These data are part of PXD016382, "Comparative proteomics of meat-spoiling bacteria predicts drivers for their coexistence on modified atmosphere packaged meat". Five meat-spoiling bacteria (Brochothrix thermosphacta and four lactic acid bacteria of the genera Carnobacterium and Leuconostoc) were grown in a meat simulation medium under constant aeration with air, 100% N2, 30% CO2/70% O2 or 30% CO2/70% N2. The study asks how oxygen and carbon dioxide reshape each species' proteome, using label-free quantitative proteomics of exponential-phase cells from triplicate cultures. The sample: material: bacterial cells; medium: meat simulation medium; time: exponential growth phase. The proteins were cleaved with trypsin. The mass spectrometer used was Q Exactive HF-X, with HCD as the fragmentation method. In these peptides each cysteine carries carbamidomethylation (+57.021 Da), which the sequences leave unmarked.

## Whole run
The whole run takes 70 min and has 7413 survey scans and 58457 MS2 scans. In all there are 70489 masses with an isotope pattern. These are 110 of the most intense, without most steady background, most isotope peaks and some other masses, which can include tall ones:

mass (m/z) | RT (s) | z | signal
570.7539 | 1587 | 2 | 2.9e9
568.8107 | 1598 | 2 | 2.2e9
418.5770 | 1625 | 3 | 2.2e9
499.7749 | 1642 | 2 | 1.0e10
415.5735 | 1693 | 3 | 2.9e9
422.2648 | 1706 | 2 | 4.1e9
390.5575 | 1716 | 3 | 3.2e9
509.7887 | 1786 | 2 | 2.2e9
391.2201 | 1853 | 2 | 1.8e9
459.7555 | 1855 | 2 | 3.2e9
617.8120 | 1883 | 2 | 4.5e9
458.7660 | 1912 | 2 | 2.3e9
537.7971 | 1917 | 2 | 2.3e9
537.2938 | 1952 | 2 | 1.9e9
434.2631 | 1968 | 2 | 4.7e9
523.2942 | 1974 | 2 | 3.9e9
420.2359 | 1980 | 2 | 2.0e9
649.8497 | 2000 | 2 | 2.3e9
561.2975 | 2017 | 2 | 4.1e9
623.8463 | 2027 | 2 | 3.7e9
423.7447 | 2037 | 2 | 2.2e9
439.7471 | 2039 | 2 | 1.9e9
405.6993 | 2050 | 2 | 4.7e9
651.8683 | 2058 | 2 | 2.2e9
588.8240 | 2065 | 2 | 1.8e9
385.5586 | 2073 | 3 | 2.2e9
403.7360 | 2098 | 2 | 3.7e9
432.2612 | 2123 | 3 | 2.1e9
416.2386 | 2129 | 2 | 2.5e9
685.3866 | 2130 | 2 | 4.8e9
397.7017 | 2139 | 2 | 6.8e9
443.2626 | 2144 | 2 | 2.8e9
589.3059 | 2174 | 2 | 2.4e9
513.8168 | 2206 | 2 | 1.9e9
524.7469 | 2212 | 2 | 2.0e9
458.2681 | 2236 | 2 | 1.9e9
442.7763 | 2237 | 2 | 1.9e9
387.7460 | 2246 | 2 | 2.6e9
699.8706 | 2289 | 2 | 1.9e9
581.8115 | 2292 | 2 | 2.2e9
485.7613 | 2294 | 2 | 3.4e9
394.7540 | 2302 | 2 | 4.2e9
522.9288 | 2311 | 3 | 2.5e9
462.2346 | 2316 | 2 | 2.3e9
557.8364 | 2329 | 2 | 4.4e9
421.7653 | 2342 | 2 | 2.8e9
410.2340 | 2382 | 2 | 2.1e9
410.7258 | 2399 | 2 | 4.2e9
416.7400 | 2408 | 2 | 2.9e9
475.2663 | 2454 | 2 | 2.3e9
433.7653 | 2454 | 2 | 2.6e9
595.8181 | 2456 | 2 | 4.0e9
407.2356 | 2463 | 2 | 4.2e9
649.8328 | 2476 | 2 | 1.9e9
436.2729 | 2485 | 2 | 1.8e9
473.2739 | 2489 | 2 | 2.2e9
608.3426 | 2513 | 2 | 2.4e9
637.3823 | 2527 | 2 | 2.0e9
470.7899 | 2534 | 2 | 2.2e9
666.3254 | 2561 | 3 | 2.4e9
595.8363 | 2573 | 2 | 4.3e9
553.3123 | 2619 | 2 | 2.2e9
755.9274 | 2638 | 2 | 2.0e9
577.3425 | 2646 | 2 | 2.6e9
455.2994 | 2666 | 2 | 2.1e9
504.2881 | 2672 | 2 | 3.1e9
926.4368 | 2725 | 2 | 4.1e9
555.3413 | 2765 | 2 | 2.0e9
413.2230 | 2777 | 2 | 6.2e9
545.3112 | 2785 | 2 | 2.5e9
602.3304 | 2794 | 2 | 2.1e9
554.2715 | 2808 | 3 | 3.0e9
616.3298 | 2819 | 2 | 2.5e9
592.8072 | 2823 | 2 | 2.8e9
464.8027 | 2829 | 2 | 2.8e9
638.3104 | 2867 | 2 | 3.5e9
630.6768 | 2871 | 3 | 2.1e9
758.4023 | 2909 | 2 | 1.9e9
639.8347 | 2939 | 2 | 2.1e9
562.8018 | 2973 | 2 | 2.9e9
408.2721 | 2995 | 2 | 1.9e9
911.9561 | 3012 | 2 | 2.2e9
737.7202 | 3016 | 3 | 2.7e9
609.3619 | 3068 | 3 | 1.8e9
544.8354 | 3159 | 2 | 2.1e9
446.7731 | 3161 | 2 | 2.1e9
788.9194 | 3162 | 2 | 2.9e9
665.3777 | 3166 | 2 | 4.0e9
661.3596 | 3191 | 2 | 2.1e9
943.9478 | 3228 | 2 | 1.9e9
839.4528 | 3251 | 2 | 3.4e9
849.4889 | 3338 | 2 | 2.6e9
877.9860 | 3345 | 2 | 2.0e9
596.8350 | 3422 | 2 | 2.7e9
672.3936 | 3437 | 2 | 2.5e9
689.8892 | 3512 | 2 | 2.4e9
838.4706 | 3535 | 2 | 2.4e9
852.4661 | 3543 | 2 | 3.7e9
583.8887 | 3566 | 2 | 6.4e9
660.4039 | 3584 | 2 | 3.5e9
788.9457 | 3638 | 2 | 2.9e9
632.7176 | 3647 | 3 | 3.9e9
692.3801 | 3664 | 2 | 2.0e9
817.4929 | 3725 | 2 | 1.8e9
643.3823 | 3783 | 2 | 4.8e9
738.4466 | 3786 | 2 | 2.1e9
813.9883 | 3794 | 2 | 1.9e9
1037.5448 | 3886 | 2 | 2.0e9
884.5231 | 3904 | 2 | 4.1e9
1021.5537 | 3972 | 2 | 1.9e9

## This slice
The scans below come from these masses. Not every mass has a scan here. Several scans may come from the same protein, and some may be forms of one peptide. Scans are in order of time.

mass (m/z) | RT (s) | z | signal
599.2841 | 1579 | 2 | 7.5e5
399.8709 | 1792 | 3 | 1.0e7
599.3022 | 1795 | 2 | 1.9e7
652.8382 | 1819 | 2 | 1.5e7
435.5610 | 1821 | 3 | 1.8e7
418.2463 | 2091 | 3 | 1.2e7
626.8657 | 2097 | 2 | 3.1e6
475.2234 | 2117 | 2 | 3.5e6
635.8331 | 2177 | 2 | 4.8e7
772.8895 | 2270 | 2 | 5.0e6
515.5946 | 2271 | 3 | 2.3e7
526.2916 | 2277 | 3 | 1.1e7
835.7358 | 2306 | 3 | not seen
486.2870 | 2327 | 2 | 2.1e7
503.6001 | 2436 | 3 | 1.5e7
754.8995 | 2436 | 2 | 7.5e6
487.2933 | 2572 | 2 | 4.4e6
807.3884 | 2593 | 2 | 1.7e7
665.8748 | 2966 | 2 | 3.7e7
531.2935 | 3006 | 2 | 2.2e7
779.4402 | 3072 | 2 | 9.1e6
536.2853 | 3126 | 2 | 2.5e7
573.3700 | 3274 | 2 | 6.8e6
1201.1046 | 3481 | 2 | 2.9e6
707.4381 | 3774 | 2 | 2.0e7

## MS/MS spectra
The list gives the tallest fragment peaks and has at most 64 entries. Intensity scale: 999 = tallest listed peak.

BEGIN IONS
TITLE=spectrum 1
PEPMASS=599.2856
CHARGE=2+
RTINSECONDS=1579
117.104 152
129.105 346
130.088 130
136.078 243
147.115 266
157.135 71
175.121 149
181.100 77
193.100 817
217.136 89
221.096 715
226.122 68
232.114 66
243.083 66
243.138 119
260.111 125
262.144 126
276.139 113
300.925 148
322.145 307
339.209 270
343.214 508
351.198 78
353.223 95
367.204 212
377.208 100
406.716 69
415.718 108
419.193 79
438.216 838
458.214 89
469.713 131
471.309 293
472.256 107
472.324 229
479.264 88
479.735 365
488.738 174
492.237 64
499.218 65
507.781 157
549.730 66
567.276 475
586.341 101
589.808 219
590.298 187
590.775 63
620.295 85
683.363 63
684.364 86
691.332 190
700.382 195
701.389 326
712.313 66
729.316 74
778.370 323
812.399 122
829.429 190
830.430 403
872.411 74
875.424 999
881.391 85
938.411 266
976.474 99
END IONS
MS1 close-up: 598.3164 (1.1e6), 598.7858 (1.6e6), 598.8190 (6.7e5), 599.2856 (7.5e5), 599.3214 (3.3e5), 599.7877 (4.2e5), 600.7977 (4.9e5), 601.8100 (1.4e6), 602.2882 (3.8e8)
Call: GYTPSAQDTEK at M+1
Match confidence: 0.99
What each peak is: 147.12 y1+, 377.21 y3+, 492.24 y4+, 620.30 y5+, 691.33 y6+, 778.37 y7+, 875.42 y8+, 438.22 y8++, 976.47 y9+, 488.74 y9++, 221.10 b2+, 322.15 b3+, 129.11 y1-H2O+, 130.09 y1-NH3+, 479.74 y9-H2O++, 193.10 a2+, 136.08 immonium Y

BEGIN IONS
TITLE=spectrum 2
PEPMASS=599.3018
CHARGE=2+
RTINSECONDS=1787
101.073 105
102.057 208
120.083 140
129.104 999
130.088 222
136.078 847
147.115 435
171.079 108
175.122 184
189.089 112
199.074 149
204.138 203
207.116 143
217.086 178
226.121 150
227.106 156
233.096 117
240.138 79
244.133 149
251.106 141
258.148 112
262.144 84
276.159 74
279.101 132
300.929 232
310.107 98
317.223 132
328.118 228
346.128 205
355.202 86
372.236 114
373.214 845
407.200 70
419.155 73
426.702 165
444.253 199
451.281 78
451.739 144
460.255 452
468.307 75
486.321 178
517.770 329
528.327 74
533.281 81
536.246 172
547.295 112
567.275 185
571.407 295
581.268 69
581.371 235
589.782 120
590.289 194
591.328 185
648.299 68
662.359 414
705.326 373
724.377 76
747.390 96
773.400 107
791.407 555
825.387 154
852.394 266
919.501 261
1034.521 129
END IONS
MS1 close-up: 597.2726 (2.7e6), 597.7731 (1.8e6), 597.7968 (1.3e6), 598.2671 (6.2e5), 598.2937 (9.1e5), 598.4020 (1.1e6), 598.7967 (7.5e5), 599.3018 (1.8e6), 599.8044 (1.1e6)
Call: YDKEAFAPEK
Match confidence: 0.99
What each peak is: 147.12 y1+, 276.16 y2+, 373.21 y3+, 444.25 y4+, 591.33 y5+, 662.36 y6+, 791.41 y7+, 919.50 y8+, 460.26 y8++, 1034.52 y9+, 517.77 y9++, 279.10 b2+, 407.20 b3+, 536.25 b4+, 825.39 b7+, 129.10 y1-H2O+, 130.09 y1-NH3+, 258.15 y2-H2O+, 355.20 y3-H2O+, 773.40 y7-H2O+, 451.74 y8-NH3++, 251.11 a2+, 590.29 precursor-H2O++, 227.11 int. PE, 244.13 int. DK, 102.06 immonium E, 120.08 immonium F, 136.08 immonium Y

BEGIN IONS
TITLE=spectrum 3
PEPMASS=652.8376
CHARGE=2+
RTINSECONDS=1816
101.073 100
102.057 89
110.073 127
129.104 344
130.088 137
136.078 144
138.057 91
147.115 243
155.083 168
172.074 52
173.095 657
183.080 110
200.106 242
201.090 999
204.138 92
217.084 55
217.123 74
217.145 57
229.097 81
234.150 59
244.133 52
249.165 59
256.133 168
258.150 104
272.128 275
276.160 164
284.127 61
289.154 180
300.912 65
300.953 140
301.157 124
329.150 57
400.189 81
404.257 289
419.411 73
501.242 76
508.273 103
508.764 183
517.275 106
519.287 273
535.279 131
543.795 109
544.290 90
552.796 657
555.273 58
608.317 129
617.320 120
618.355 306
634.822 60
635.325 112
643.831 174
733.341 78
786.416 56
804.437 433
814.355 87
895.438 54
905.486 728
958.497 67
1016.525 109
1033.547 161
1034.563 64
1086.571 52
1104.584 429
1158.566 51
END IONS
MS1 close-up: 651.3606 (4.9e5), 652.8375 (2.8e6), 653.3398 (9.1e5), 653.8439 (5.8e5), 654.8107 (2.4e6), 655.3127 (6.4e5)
Call: AEAQTWVDKEK
Match confidence: 0.99
What each peak is: 147.12 y1+, 276.16 y2+, 404.26 y3+, 519.29 y4+, 618.36 y5+, 804.44 y6+, 905.49 y7+, 1033.55 y8+, 517.28 y8++, 1104.58 y9+, 552.80 y9++, 617.32 y10++, 201.09 b2+, 272.13 b3+, 400.19 b4+, 501.24 b5+, 1158.57 b10+, 129.10 y1-H2O+, 130.09 y1-NH3+, 258.15 y2-H2O+, 1016.53 y8-NH3+, 508.27 y8-H2O++, 508.76 y8-NH3++, 1086.57 y9-H2O+, 543.80 y9-H2O++, 608.32 y10-H2O++, 183.08 b2-H2O+, 173.10 a2+, 244.13 a3+, 643.83 precursor-H2O++, 200.11 int. AQ, 301.16 int. AQT, 329.15 int. EAQ, 101.07 immonium Q, 102.06 immonium E

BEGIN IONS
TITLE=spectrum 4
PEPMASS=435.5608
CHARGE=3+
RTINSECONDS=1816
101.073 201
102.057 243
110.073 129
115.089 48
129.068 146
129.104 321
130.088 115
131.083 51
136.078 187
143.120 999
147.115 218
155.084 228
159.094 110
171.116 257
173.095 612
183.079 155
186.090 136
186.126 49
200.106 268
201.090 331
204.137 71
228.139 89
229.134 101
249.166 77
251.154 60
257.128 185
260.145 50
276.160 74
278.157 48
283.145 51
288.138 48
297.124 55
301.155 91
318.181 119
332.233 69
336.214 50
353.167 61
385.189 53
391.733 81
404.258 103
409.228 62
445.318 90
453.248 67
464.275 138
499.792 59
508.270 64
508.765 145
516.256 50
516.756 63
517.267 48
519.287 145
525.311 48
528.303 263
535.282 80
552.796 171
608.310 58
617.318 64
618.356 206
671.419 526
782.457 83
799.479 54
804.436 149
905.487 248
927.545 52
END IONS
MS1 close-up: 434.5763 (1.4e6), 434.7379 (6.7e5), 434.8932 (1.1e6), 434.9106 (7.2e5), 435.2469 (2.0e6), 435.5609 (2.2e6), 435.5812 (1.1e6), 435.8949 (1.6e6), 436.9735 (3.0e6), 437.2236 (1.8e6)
The same neutral mass as scan 3, at another charge and at about the same time. The peaks in common include scan 3's y2+, y3+, y4+, y5+, y6+, y7+, y9++ and y10++.
Call: AEAQTWVDKEK
Match confidence: 0.99
What each peak is: 147.12 y1+, 276.16 y2+, 404.26 y3+, 519.29 y4+, 260.15 y4++, 618.36 y5+, 804.44 y6+, 905.49 y7+, 453.25 y7++, 552.80 y9++, 617.32 y10++, 201.09 b2+, 129.10 y1-H2O+, 130.09 y1-NH3+, 508.27 y8-H2O++, 508.77 y8-NH3++, 608.31 y10-H2O++, 183.08 b2-H2O+, 173.10 a2+, 283.15 int. AQT-H2O, 301.16 int. AQT, 101.07 immonium Q, 102.06 immonium E, 159.09 immonium W

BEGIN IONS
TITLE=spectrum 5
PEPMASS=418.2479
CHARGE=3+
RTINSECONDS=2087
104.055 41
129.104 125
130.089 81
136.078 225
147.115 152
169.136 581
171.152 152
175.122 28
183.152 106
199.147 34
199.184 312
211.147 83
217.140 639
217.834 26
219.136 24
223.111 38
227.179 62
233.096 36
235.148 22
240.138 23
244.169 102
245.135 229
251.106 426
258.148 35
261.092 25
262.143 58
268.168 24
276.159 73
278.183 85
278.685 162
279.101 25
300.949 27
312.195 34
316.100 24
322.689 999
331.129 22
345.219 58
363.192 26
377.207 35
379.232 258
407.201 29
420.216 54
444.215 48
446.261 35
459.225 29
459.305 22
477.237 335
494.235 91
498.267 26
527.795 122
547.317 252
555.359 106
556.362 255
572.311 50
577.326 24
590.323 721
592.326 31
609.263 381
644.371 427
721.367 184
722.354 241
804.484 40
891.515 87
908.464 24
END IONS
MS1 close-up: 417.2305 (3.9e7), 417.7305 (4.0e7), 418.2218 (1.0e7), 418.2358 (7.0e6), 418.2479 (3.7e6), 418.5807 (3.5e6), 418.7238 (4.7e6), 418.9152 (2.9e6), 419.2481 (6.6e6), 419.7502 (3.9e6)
Call: VVYSAGRPYLK
Match confidence: 0.90
What each peak is: 147.12 y1+, 804.48 y7+, 891.52 y8+, 446.26 y8++, 527.80 y9++, 577.33 y10++, 199.15 b2+, 129.10 y1-H2O+, 130.09 y1-NH3+, 171.15 a2+, 136.08 immonium Y

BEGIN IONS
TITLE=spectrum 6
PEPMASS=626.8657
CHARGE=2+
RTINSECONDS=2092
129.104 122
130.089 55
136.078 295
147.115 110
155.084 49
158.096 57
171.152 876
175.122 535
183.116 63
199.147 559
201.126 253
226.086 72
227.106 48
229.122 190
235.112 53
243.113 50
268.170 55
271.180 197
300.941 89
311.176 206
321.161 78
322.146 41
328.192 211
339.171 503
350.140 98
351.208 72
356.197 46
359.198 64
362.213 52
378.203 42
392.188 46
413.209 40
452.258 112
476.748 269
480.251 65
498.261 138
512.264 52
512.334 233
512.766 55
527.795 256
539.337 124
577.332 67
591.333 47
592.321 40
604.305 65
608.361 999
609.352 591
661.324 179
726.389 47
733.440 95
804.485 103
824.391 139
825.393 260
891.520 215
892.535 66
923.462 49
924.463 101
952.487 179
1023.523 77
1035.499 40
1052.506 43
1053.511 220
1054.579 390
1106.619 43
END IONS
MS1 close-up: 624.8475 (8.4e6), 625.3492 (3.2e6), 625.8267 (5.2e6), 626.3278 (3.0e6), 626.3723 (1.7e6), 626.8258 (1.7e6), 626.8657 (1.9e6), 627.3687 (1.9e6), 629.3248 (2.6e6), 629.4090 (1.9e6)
The same neutral mass as scan 5, at another charge and at about the same time. The peaks in common include scan 5's b2+, y1+, y7+, y8+, y9++ and y10++.
Call: VVYSAGRPYLK
Match confidence: 0.99
What each peak is: 147.12 y1+, 733.44 y6+, 804.49 y7+, 891.52 y8+, 1054.58 y9+, 527.80 y9++, 577.33 y10++, 199.15 b2+, 362.21 b3+, 1106.62 b10+, 129.10 y1-H2O+, 130.09 y1-NH3+, 171.15 a2+, 322.15 int. YSA, 136.08 immonium Y
Likely interfering peptide: VVEVYGPESSGK (2+, m/z 625.83): 328.19 b3+, 378.20 y4+, 604.31 y6+, 661.32 y7+, 824.39 y8+, 923.46 y9+, 1052.51 y10+

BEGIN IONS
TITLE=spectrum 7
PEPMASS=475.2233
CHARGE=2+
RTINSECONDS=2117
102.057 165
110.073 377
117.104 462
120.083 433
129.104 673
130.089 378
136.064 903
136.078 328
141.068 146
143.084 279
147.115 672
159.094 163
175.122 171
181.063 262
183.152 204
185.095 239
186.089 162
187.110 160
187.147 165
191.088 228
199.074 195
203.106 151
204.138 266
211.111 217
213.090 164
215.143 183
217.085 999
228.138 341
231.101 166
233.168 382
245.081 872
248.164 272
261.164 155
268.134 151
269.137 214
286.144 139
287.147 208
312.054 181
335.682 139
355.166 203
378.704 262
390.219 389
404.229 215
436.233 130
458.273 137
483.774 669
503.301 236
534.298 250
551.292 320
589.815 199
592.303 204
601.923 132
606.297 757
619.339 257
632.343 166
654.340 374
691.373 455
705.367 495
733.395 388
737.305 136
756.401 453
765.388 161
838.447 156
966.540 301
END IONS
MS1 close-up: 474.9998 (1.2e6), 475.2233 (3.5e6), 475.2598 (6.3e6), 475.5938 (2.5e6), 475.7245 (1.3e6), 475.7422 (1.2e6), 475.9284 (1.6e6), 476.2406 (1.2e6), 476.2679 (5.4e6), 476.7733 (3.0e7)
Call: DEVSEWGK
Match confidence: 0.99
What each peak is: 147.12 y1+, 204.14 y2+, 390.22 y3+, 606.30 y5+, 705.37 y6+, 245.08 b2+, 129.10 y1-H2O+, 130.09 y1-NH3+, 187.11 y2-NH3+, 217.09 a2+, 102.06 immonium E, 159.09 immonium W

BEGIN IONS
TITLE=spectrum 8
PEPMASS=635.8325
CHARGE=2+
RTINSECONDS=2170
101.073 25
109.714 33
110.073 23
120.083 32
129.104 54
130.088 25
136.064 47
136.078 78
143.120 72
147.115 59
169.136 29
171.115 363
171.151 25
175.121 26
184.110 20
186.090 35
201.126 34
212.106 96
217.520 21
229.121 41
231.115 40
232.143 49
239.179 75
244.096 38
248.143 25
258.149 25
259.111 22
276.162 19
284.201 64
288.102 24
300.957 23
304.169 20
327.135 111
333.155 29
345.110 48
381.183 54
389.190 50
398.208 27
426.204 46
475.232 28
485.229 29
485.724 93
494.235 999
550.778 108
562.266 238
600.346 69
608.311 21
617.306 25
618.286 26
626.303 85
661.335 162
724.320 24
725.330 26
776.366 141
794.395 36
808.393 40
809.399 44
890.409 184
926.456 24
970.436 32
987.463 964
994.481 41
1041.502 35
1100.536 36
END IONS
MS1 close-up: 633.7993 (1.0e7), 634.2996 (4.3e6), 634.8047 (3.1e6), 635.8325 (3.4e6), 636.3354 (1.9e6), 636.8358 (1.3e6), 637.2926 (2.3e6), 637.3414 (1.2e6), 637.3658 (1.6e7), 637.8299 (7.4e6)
Call: VAIPNDVSNEGR
Match confidence: 0.99
What each peak is: 175.12 y1+, 232.14 y2+, 475.23 y4+, 562.27 y5+, 661.34 y6+, 776.37 y7+, 890.41 y8+, 987.46 y9+, 494.24 y9++, 550.78 y10++, 171.12 b2+, 284.20 b3+, 970.44 y9-NH3+, 485.23 y9-H2O++, 485.72 y9-NH3++, 143.12 a2+, 184.11 int. PN-CO, 212.11 int. PN, 244.10 int. NE, 327.14 int. PND, 426.20 int. PNDV

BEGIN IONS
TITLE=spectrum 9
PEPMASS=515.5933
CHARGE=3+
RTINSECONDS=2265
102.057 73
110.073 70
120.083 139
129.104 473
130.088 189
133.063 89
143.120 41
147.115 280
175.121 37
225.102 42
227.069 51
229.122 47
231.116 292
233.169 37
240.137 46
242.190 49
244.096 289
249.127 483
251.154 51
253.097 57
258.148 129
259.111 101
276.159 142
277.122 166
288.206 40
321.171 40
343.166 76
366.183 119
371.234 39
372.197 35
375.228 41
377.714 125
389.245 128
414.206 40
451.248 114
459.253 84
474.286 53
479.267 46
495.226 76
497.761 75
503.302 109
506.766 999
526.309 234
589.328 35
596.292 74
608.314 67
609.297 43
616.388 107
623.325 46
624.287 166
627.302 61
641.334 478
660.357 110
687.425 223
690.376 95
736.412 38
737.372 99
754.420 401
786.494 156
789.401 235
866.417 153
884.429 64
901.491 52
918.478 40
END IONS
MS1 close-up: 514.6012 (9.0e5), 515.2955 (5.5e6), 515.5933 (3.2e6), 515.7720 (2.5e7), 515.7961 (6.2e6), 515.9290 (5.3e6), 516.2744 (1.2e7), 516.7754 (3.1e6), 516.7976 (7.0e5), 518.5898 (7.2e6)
Call: VASHMTPMTDVVEK
Match confidence: 0.90
What each peak is: 147.12 y1+, 276.16 y2+, 375.23 y3+, 589.33 y5+, 690.38 y6+, 918.48 y8+, 258.15 b3+, 627.30 b6+, 129.10 y1-H2O+, 130.09 y1-NH3+, 240.14 b3-H2O+, 143.12 a2+, 102.06 immonium E, 110.07 immonium H
Likely interfering peptide: DQVAITAGVR (2+, m/z 515.30): 175.12 y1+, 244.10 b2+, 343.17 b3+, 414.21 b4+, 503.30 y5+, 616.39 y6+, 687.43 y7+, 786.49 y8+

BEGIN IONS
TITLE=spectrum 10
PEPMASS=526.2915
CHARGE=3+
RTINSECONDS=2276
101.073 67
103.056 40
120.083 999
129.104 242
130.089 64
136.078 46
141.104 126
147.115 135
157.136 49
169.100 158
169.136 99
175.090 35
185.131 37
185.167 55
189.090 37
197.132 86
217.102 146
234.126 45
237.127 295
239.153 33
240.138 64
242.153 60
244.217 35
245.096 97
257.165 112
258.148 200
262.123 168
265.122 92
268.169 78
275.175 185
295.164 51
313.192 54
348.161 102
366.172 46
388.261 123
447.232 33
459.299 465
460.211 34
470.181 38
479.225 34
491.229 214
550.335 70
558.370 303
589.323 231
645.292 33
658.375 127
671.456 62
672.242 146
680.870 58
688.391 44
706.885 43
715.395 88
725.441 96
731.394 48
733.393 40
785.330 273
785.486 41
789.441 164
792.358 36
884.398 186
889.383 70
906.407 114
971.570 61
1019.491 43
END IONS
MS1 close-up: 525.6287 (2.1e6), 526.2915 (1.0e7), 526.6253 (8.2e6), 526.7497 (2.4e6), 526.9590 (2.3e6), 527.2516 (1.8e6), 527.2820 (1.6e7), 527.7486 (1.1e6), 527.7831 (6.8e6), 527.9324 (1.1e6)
Call: FNSEKDANLVAIQK
Match confidence: 0.99
What each peak is: 147.12 y1+, 275.18 y2+, 388.26 y3+, 459.30 y4+, 558.37 y5+, 671.46 y6+, 971.57 y9+, 550.34 y10++, 658.38 y12++, 715.40 y13++, 262.12 b2+, 792.36 b7+, 906.41 b8+, 1019.49 b9+, 129.10 y1-H2O+, 130.09 y1-NH3+, 257.17 y2-H2O+, 258.15 y2-NH3+, 706.89 y13-NH3++, 245.10 b2-NH3+, 889.38 b8-NH3+, 234.13 a2+, 157.14 int. AI-CO, 185.13 int. AI, 242.15 int. IQ, 313.19 int. AIQ, 460.21 int. SEKD, 101.07 immonium Q, 120.08 immonium F
Likely interfering peptide: TYTVPM(+15.99)VAR (2+, m/z 527.28): 265.12 b2+, 366.17 b3+, 589.32 y5+, 688.39 y6+, 789.44 y7+

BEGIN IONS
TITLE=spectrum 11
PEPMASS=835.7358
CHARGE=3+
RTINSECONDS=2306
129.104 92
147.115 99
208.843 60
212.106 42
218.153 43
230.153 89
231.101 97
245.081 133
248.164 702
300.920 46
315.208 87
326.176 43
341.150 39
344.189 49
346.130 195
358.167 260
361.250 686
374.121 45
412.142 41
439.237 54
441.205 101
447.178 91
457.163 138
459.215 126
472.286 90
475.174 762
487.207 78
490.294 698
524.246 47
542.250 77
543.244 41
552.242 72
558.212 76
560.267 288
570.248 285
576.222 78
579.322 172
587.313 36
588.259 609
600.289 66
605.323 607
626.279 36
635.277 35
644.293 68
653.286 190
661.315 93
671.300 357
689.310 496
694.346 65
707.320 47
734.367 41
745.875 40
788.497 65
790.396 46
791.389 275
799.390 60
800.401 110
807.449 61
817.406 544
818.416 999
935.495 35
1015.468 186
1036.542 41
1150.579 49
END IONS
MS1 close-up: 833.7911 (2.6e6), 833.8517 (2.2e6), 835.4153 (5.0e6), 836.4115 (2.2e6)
Call: KAAANPTDMDPNENTQIDPTYAK
Match confidence: 0.90
What each peak is: 147.12 y1+, 218.15 y2+, 579.32 y5+, 694.35 y6+, 807.45 y7+, 935.50 y8+, 1036.54 y9+, 1150.58 y10+, 745.88 y13++, 1015.47 b10+, 129.10 y1-H2O+, 790.40 y7-NH3+, 439.24 b5-NH3+

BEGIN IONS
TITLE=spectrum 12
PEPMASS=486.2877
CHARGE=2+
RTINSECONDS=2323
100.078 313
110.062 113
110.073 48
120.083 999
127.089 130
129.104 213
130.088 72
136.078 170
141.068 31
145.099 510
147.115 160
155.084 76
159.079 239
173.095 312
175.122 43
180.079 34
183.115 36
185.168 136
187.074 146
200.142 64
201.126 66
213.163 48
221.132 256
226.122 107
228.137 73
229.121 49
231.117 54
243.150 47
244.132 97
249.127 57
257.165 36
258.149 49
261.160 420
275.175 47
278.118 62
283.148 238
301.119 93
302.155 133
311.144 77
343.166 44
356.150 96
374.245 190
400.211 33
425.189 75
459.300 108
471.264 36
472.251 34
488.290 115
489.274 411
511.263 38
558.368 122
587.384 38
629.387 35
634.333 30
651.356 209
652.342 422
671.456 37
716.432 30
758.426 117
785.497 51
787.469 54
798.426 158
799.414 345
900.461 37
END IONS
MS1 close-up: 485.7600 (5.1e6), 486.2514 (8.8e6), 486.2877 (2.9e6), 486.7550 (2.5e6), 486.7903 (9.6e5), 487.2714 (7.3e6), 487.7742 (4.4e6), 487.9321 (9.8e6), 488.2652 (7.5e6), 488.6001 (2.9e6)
Compared with scan 10, this peptide measures about 605.29 Da lighter. Shared peaks include that scan's y1+, y2+, y4+, y5+ and y6+. Shifted by that mass: that scan's b8+ to 301.12 (b3+ here).
Call: DANLVAIQK
Match confidence: 0.90
What each peak is: 147.12 y1+, 275.18 y2+, 459.30 y4+, 558.37 y5+, 671.46 y6+, 785.50 y7+, 187.07 b2+, 301.12 b3+, 129.10 y1-H2O+, 130.09 y1-NH3+, 257.17 y2-H2O+, 258.15 y2-NH3+, 159.08 a2+
Likely interfering peptide: ATFYNINK (2+, m/z 485.76): 173.10 b2+, 261.16 y2+, 374.25 y3+, 488.29 y4+, 651.36 y5+, 798.43 y6+

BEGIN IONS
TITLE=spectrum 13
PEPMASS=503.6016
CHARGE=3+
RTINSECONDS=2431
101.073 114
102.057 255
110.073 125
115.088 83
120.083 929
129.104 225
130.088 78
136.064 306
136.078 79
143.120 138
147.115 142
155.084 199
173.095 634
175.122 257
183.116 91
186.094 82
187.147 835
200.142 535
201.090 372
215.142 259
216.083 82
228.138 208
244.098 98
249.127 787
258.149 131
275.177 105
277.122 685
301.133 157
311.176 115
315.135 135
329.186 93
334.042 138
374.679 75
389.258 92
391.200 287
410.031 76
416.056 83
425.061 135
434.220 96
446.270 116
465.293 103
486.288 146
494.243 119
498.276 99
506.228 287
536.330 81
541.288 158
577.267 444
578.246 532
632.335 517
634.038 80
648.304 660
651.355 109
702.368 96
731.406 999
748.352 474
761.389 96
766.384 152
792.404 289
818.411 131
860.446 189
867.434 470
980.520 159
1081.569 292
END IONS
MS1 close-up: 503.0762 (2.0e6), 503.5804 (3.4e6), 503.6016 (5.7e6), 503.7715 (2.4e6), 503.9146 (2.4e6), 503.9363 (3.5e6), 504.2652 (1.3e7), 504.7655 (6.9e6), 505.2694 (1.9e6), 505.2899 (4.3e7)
Call: AENITITDDFNKK
Match confidence: 0.99
What each peak is: 147.12 y1+, 389.26 y3+, 536.33 y4+, 651.36 y5+, 766.38 y6+, 867.43 y7+, 434.22 y7++, 980.52 y8+, 1081.57 y9+, 541.29 y9++, 201.09 b2+, 315.14 b3+, 129.10 y1-H2O+, 130.09 y1-NH3+, 173.10 a2+, 311.18 int. NIT-H2O, 329.19 int. NIT, 102.06 immonium E, 120.08 immonium F
Likely interfering peptide: HYYNIGIAADTDR (3+, m/z 503.58): 175.12 y1+, 301.13 b2+, 391.20 y3+, 506.23 y4+, 577.27 y5+, 578.25 b4+, 648.30 y6+, 748.35 b6+, 761.39 y7+, 818.41 y8+

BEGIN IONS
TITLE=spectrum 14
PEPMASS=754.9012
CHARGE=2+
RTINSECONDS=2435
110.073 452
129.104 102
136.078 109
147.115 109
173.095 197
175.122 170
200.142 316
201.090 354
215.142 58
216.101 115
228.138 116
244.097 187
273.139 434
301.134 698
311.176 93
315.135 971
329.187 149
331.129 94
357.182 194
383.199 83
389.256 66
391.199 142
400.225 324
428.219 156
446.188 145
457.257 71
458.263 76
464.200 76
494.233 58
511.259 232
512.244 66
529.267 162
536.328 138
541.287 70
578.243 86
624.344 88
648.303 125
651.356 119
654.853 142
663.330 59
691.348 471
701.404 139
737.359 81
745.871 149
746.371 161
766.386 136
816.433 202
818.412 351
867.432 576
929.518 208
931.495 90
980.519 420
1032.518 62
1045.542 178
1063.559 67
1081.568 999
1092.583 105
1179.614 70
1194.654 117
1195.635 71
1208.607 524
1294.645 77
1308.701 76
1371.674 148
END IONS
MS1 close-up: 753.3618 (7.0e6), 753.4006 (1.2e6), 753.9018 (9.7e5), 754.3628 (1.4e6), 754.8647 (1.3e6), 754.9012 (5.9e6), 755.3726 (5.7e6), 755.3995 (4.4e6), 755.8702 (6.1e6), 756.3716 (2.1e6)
Same neutral mass as scan 13, at another charge and at about the same time. The peaks in common include that scan's y3+, y4+, y5+, y6+, y7+, y8+, y9+ and y9++.
Call: AENITITDDFNKK
Match confidence: 0.90
What each peak is: 147.12 y1+, 389.26 y3+, 536.33 y4+, 651.36 y5+, 766.39 y6+, 867.43 y7+, 980.52 y8+, 1081.57 y9+, 541.29 y9++, 1194.65 y10+, 1308.70 y11+, 654.85 y11++, 201.09 b2+, 315.14 b3+, 428.22 b4+, 529.27 b5+, 129.10 y1-H2O+, 1063.56 y9-H2O+, 511.26 b5-H2O+, 512.24 b5-NH3+, 624.34 b6-H2O+, 173.10 a2+, 400.23 a4+, 200.14 int. NI-CO, 215.14 int. IT, 216.10 int. EN-CO, 228.14 int. NI, 244.10 int. EN, 311.18 int. NIT-H2O, 329.19 int. NIT, 357.18 int. ENI
Likely interfering peptide: HYYNIGIAADTDR (2+, m/z 754.87): 175.12 y1+, 301.13 b2+, 391.20 y3+, 464.20 b3+, 578.24 b4+, 648.30 y6+, 818.41 y8+, 931.50 y9+, 1045.54 y10+, 1208.61 y11+, 1371.67 y12+

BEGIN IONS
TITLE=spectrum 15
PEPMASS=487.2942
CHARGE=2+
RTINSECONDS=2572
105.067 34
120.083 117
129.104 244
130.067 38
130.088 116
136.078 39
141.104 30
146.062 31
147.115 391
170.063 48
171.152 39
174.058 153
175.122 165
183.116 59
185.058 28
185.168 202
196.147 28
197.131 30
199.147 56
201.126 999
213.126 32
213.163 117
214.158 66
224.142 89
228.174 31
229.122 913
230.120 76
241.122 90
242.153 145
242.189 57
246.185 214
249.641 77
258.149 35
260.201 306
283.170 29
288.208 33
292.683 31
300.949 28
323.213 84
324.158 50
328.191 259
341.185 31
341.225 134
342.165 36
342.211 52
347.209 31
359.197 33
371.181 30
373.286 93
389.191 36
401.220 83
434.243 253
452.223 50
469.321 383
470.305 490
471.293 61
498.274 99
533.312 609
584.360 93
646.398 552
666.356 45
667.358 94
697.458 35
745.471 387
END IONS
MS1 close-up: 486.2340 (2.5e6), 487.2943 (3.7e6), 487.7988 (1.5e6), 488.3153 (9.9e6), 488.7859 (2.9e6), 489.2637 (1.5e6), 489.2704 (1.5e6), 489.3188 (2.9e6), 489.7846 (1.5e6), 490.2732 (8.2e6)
Call: DIVIVSTAR
Match confidence: 0.99
What each peak is: 175.12 y1+, 347.21 y3+, 434.24 y4+, 533.31 y5+, 646.40 y6+, 745.47 y7+, 229.12 b2+, 328.19 b3+, 201.13 a2+, 185.17 int. IV-CO, 213.16 int. IV, 359.20 int. VSTA

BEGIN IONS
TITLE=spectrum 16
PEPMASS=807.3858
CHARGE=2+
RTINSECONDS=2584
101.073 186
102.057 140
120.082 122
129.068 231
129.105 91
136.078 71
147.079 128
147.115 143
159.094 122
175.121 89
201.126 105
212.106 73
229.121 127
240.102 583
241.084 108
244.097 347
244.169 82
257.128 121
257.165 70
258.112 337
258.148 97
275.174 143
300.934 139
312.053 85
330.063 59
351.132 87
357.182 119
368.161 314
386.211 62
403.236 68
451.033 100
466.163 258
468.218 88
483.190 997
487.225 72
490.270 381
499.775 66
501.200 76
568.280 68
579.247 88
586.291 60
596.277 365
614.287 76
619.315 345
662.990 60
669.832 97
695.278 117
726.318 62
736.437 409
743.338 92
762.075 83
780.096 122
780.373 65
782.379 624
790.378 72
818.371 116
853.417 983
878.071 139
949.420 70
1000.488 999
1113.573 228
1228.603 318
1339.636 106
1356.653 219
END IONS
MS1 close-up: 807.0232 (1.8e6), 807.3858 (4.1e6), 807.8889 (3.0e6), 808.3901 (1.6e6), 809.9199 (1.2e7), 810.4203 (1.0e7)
Call: EQQDLFAYESQQK
Match confidence: 0.99
What each peak is: 147.12 y1+, 275.17 y2+, 403.24 y3+, 490.27 y4+, 619.32 y5+, 782.38 y6+, 853.42 y7+, 1000.49 y8+, 1113.57 y9+, 1228.60 y10+, 1356.65 y11+, 258.11 b2+, 501.20 b4+, 614.29 b5+, 129.11 y1-H2O+, 257.17 y2-H2O+, 258.15 y2-NH3+, 386.21 y3-NH3+, 1339.64 y11-NH3+, 669.83 y11-H2O++, 240.10 b2-H2O+, 241.08 b2-NH3+, 368.16 b3-H2O+, 483.19 b4-H2O+, 596.28 b5-H2O+, 102.06 a1+, 586.29 a5+, 201.13 int. DL-CO, 229.12 int. DL, 244.10 int. QD, 257.13 int. QQ, 357.18 int. QDL, 101.07 immonium Q, 120.08 immonium F, 136.08 immonium Y

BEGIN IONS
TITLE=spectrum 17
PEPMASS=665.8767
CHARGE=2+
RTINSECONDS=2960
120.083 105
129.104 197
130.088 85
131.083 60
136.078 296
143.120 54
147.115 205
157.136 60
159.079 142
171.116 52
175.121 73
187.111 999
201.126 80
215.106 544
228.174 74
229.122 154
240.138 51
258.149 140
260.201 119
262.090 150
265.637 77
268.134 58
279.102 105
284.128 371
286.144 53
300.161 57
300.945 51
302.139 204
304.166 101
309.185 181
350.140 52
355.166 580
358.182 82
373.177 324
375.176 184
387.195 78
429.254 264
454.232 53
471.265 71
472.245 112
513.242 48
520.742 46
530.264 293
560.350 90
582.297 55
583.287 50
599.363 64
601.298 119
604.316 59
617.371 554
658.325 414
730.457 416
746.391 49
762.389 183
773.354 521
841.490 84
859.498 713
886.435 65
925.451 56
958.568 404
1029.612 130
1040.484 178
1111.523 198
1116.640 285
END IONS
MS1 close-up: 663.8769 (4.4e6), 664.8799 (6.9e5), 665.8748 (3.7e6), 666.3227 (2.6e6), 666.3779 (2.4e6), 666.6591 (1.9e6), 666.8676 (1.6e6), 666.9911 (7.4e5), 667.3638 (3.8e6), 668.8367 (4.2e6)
Call: DVSAVELGSNVIK
Match confidence: 0.99
What each peak is: 147.12 y1+, 260.20 y2+, 560.35 y5+, 617.37 y6+, 309.19 y6++, 730.46 y7+, 859.50 y8+, 958.57 y9+, 1029.61 y10+, 1116.64 y11+, 215.11 b2+, 302.14 b3+, 373.18 b4+, 472.25 b5+, 601.30 b6+, 129.10 y1-H2O+, 130.09 y1-NH3+, 599.36 y6-H2O+, 841.49 y8-H2O+, 284.13 b3-H2O+, 355.17 b4-H2O+, 454.23 b5-H2O+, 583.29 b6-H2O+, 187.11 a2+, 131.08 int. SA-CO, 143.12 int. AV-CO, 159.08 int. SA, 171.12 int. AV, 201.13 int. VE-CO, 229.12 int. VE, 240.14 int. VSA-H2O, 258.15 int. VSA, 300.16 int. AVE, 387.20 int. SAVE
Likely interfering peptide: KGFAEASAYDAIDGAPEER (3+, m/z 666.32): 175.12 y1+, 304.17 y2+, 530.26 y4+, 604.32 b6+, 658.33 y6+, 762.39 b8+, 773.35 y7+, 886.44 y8+, 925.45 b9+, 1040.48 b10+, 1111.52 b11+

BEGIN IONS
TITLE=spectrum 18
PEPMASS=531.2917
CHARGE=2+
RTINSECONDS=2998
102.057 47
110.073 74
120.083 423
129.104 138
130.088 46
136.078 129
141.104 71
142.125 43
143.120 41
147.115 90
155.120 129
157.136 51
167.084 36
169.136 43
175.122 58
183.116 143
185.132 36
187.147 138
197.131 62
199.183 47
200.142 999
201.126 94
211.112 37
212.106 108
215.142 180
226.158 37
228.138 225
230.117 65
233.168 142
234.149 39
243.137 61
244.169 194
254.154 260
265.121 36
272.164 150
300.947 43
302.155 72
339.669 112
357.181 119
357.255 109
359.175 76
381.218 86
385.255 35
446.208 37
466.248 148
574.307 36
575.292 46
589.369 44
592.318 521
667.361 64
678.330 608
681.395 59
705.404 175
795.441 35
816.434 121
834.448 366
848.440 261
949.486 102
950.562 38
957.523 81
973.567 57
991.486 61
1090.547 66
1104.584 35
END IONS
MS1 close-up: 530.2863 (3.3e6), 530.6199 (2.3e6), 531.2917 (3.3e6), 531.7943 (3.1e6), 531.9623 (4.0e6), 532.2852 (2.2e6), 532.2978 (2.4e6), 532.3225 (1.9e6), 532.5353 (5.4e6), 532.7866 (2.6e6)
Call: NIELPNFSK
Match confidence: 0.99
What each peak is: 147.12 y1+, 234.15 y2+, 381.22 y3+, 592.32 y5+, 705.40 y6+, 834.45 y7+, 228.14 b2+, 357.18 b3+, 129.10 y1-H2O+, 130.09 y1-NH3+, 574.31 y5-H2O+, 575.29 y5-NH3+, 816.43 y7-H2O+, 211.11 b2-NH3+, 200.14 a2+, 212.11 int. PN, 215.14 int. IE-CO, 243.14 int. IE, 359.18 int. PNF, 446.21 int. PNFS, 102.06 immonium E, 120.08 immonium F

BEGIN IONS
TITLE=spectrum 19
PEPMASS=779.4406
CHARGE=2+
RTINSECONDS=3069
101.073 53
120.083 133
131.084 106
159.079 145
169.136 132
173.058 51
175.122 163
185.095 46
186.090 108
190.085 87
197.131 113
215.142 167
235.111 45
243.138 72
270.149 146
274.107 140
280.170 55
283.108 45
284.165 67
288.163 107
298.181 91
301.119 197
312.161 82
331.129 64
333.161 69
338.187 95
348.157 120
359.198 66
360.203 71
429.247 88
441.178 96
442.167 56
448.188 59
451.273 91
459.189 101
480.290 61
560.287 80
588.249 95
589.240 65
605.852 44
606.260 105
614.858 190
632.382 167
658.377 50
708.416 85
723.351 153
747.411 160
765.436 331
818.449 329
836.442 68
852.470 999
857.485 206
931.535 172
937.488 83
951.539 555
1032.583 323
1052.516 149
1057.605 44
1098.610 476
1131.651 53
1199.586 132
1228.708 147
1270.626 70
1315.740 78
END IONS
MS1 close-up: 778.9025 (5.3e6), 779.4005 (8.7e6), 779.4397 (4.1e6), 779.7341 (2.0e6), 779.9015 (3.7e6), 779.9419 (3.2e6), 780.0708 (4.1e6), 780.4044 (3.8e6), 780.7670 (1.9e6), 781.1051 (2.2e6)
Call: EISPVTLADGTVVTR
Match confidence: 0.99
What each peak is: 175.12 y1+, 632.38 y6+, 747.41 y7+, 818.45 y8+, 931.54 y9+, 1032.58 y10+, 1131.65 y11+, 1228.71 y12+, 614.86 y12++, 1315.74 y13+, 658.38 y13++, 243.14 b2+, 605.85 y12-H2O++, 312.16 b3-H2O+, 215.14 a2+, 280.17 int. ISP-H2O, 284.17 int. SPV, 298.18 int. ISP
Likely interfering peptide: SADGQFVSGGSILYR (2+, m/z 778.90): 159.08 b2+, 274.11 b3+, 331.13 b4+, 338.19 y2+, 451.27 y3+, 459.19 b5+, 606.26 b6+, 708.42 y6+, 765.44 y7+, 852.47 y8+, 951.54 y9+, 1098.61 y10+

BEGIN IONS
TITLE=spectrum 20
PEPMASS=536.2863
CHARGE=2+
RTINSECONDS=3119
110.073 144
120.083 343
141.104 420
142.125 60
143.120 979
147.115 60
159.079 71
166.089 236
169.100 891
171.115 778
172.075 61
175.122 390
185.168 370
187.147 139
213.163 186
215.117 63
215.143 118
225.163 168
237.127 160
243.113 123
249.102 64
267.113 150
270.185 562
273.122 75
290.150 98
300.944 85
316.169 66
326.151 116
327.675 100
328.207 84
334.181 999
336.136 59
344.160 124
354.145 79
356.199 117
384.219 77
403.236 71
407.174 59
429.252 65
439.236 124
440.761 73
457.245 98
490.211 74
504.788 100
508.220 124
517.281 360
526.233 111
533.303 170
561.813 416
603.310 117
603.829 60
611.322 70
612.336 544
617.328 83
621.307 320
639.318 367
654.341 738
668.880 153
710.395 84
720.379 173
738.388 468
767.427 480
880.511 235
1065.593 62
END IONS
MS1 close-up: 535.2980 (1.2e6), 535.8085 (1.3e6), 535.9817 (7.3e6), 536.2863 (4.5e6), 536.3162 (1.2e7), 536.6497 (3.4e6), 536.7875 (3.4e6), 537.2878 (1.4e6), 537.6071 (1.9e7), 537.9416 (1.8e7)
Call: EHSATLVPAF
Match confidence: 0.99
What each peak is: 166.09 y1+, 237.13 y2+, 334.18 y3+, 267.11 b2+, 354.15 b3+, 526.23 b5+, 639.32 b6+, 738.39 b7+, 316.17 y3-H2O+, 249.10 b2-H2O+, 336.14 b3-H2O+, 407.17 b4-H2O+, 508.22 b5-H2O+, 621.31 b6-H2O+, 720.38 b7-H2O+, 326.15 a3+, 611.32 a6+, 710.40 a7+, 110.07 immonium H, 120.08 immonium F
Likely interfering peptide: GIVLTGGGALLHNIDR (3+, m/z 535.98): 171.12 b2+, 175.12 y1+, 270.19 b3+, 290.15 y2+, 403.24 y3+, 517.28 y4+, 654.34 y5+, 767.43 y6+, 880.51 y7+, 1065.59 y10+

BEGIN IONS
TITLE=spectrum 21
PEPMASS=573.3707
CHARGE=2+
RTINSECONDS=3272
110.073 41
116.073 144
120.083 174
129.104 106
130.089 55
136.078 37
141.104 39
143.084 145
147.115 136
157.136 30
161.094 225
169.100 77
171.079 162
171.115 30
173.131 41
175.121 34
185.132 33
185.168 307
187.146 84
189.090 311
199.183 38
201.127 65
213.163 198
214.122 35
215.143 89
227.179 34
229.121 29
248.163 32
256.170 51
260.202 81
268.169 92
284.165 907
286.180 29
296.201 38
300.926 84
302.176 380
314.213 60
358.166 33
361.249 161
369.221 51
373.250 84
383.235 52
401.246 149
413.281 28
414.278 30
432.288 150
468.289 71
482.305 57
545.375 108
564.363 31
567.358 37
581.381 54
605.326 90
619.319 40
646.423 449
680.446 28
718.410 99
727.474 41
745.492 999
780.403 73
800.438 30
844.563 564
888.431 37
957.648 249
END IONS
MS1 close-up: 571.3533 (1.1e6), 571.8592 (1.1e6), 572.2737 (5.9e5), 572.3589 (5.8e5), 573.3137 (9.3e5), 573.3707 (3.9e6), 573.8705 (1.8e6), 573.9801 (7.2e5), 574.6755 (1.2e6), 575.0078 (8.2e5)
Call: STLVVTIATLK
Match confidence: 0.99
What each peak is: 147.12 y1+, 260.20 y2+, 361.25 y3+, 432.29 y4+, 545.38 y5+, 646.42 y6+, 745.49 y7+, 373.25 y7++, 844.56 y8+, 957.65 y9+, 189.09 b2+, 302.18 b3+, 401.25 b4+, 129.10 y1-H2O+, 130.09 y1-NH3+, 414.28 y4-H2O+, 171.08 b2-H2O+, 284.17 b3-H2O+, 383.24 b4-H2O+, 482.31 b5-H2O+, 161.09 a2+, 564.36 precursor-H2O++, 157.14 int. IA-CO, 173.13 int. VT-CO, 185.13 int. IA, 185.17 int. LV-CO, 187.15 int. TL-CO, 201.13 int. VT, 213.16 int. LV, 215.14 int. TL, 268.17 int. TIA-H2O, 286.18 int. TIA, 296.20 int. TLV-H2O, 314.21 int. TLV, 413.28 int. TLVV

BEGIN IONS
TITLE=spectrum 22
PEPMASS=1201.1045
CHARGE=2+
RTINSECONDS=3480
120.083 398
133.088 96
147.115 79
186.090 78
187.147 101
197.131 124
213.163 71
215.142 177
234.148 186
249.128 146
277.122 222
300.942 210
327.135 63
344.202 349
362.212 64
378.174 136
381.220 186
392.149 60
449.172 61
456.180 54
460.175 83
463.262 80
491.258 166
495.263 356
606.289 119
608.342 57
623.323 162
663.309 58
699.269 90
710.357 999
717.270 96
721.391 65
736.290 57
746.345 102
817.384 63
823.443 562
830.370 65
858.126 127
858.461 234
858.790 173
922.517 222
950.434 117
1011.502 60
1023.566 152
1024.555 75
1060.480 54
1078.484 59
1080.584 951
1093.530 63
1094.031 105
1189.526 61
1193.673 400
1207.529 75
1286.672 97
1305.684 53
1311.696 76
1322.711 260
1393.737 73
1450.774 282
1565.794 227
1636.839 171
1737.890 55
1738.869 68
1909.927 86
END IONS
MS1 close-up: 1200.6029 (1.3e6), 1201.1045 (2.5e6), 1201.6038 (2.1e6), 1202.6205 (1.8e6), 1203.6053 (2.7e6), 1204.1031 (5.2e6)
Call: ITFEN(+0.98)GTADGAEIGTVISQNFSK at M+1
Match confidence: 0.90
What each peak is: 147.12 y1+, 234.15 y2+, 381.22 y3+, 495.26 y4+, 623.32 y5+, 710.36 y6+, 823.44 y7+, 922.52 y8+, 1023.57 y9+, 1080.58 y10+, 1193.67 y11+, 1322.71 y12+, 1450.77 y14+, 1565.79 y15+, 1636.84 y16+, 1737.89 y17+, 1909.93 y19+, 1093.53 y21++, 215.14 b2+, 362.21 b3+, 491.26 b4+, 606.29 b5+, 663.31 b6+, 950.43 b9+, 1078.48 b11+, 1207.53 b12+, 1305.68 y12-NH3+, 197.13 b2-H2O+, 344.20 b3-H2O+, 746.35 b7-H2O+, 817.38 b8-H2O+, 1060.48 b11-H2O+, 1189.53 b12-H2O+, 187.15 a2+, 463.26 a4+, 213.16 int. VI, 249.13 int. TF, 277.12 int. FE, 378.17 int. TFE, 392.15 int. FEN(+0.98), 449.17 int. FEN(+0.98)G, 120.08 immonium F, 1094.03 y21++ M+1

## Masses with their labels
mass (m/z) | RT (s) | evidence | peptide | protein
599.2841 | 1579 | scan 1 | GYTPSAQDTEK at M+1 | PASTA domain-containing protein (A0A291BXH5)
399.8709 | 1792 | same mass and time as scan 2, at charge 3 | YDKEAFAPEK | mevB
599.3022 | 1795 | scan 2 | YDKEAFAPEK | mevB
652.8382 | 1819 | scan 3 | AEAQTWVDKEK | PASTA domain-containing protein (A0A291BXH5)
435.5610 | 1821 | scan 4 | AEAQTWVDKEK | PASTA domain-containing protein (A0A291BXH5)
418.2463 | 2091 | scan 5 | VVYSAGRPYLK | PASTA domain-containing protein (A0A291BXH5)
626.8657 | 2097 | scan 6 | VVYSAGRPYLK | PASTA domain-containing protein (A0A291BXH5)
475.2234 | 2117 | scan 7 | DEVSEWGK | PASTA domain-containing protein (A0A291BXH5)
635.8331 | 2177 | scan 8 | VAIPNDVSNEGR | Putative D-methionine-binding lipoprotein MetQ (A0A1D2LW49)
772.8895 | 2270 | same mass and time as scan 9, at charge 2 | VASHMTPMTDVVEK | Putative D-methionine-binding lipoprotein MetQ (A0A1D2LW49)
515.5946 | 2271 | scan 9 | VASHMTPMTDVVEK | Putative D-methionine-binding lipoprotein MetQ (A0A1D2LW49)
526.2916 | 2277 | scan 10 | FNSEKDANLVAIQK | Putative D-methionine-binding lipoprotein MetQ (A0A1D2LW49)
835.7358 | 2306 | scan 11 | KAAANPTDMDPNENTQIDPTYAK | PASTA domain-containing protein (A0A291BXH5)
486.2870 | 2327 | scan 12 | DANLVAIQK | Putative D-methionine-binding lipoprotein MetQ (A0A1D2LW49)
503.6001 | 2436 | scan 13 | AENITITDDFNKK | PASTA domain-containing protein (A0A291BXH5)
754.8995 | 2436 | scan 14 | AENITITDDFNKK | PASTA domain-containing protein (A0A291BXH5)
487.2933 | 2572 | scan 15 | DIVIVSTAR | mevB
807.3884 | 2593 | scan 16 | EQQDLFAYESQQK | mevB
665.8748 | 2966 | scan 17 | DVSAVELGSNVIK | mevB
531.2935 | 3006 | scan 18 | NIELPNFSK | PASTA domain-containing protein (A0A291BXH5)
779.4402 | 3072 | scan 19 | EISPVTLADGTVVTR | mevB
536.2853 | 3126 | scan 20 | EHSATLVPAF | Putative D-methionine-binding lipoprotein MetQ (A0A1D2LW49)
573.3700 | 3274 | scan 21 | STLVVTIATLK | PASTA domain-containing protein (A0A291BXH5)
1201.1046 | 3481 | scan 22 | ITFEN(+0.98)GTADGAEIGTVISQNFSK at M+1 | PASTA domain-containing protein (A0A291BXH5)
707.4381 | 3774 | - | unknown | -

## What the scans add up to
- Scans 1, 3, 4, 5, 6, 7, 11, 13, 14, 18, 21 and 22: 9 peptides of PASTA domain-containing protein (CNY62_05020, A0A291BXH5). These scans cover residues 75-97, 208-231, 272-280, 284-291, 297-319, 327-337, 394-404 and 470-480 of its 515 residues.
- Scans 2, 15, 16, 17 and 19: 5 peptides of acetyl-CoA C-acetyltransferase (mevB, A0A1D2KQ86). These scans cover residues 3-11, 23-35, 128-137, 172-184 and 197-211 of its 388 residues.
- Scans 8, 9, 10, 12 and 20: 5 peptides of Putative D-methionine-binding lipoprotein MetQ (BTBSAS_10049, A0A1D2LW49). These scans cover residues 39-52, 98-111, 136-147 and 265-274 of its 274 residues.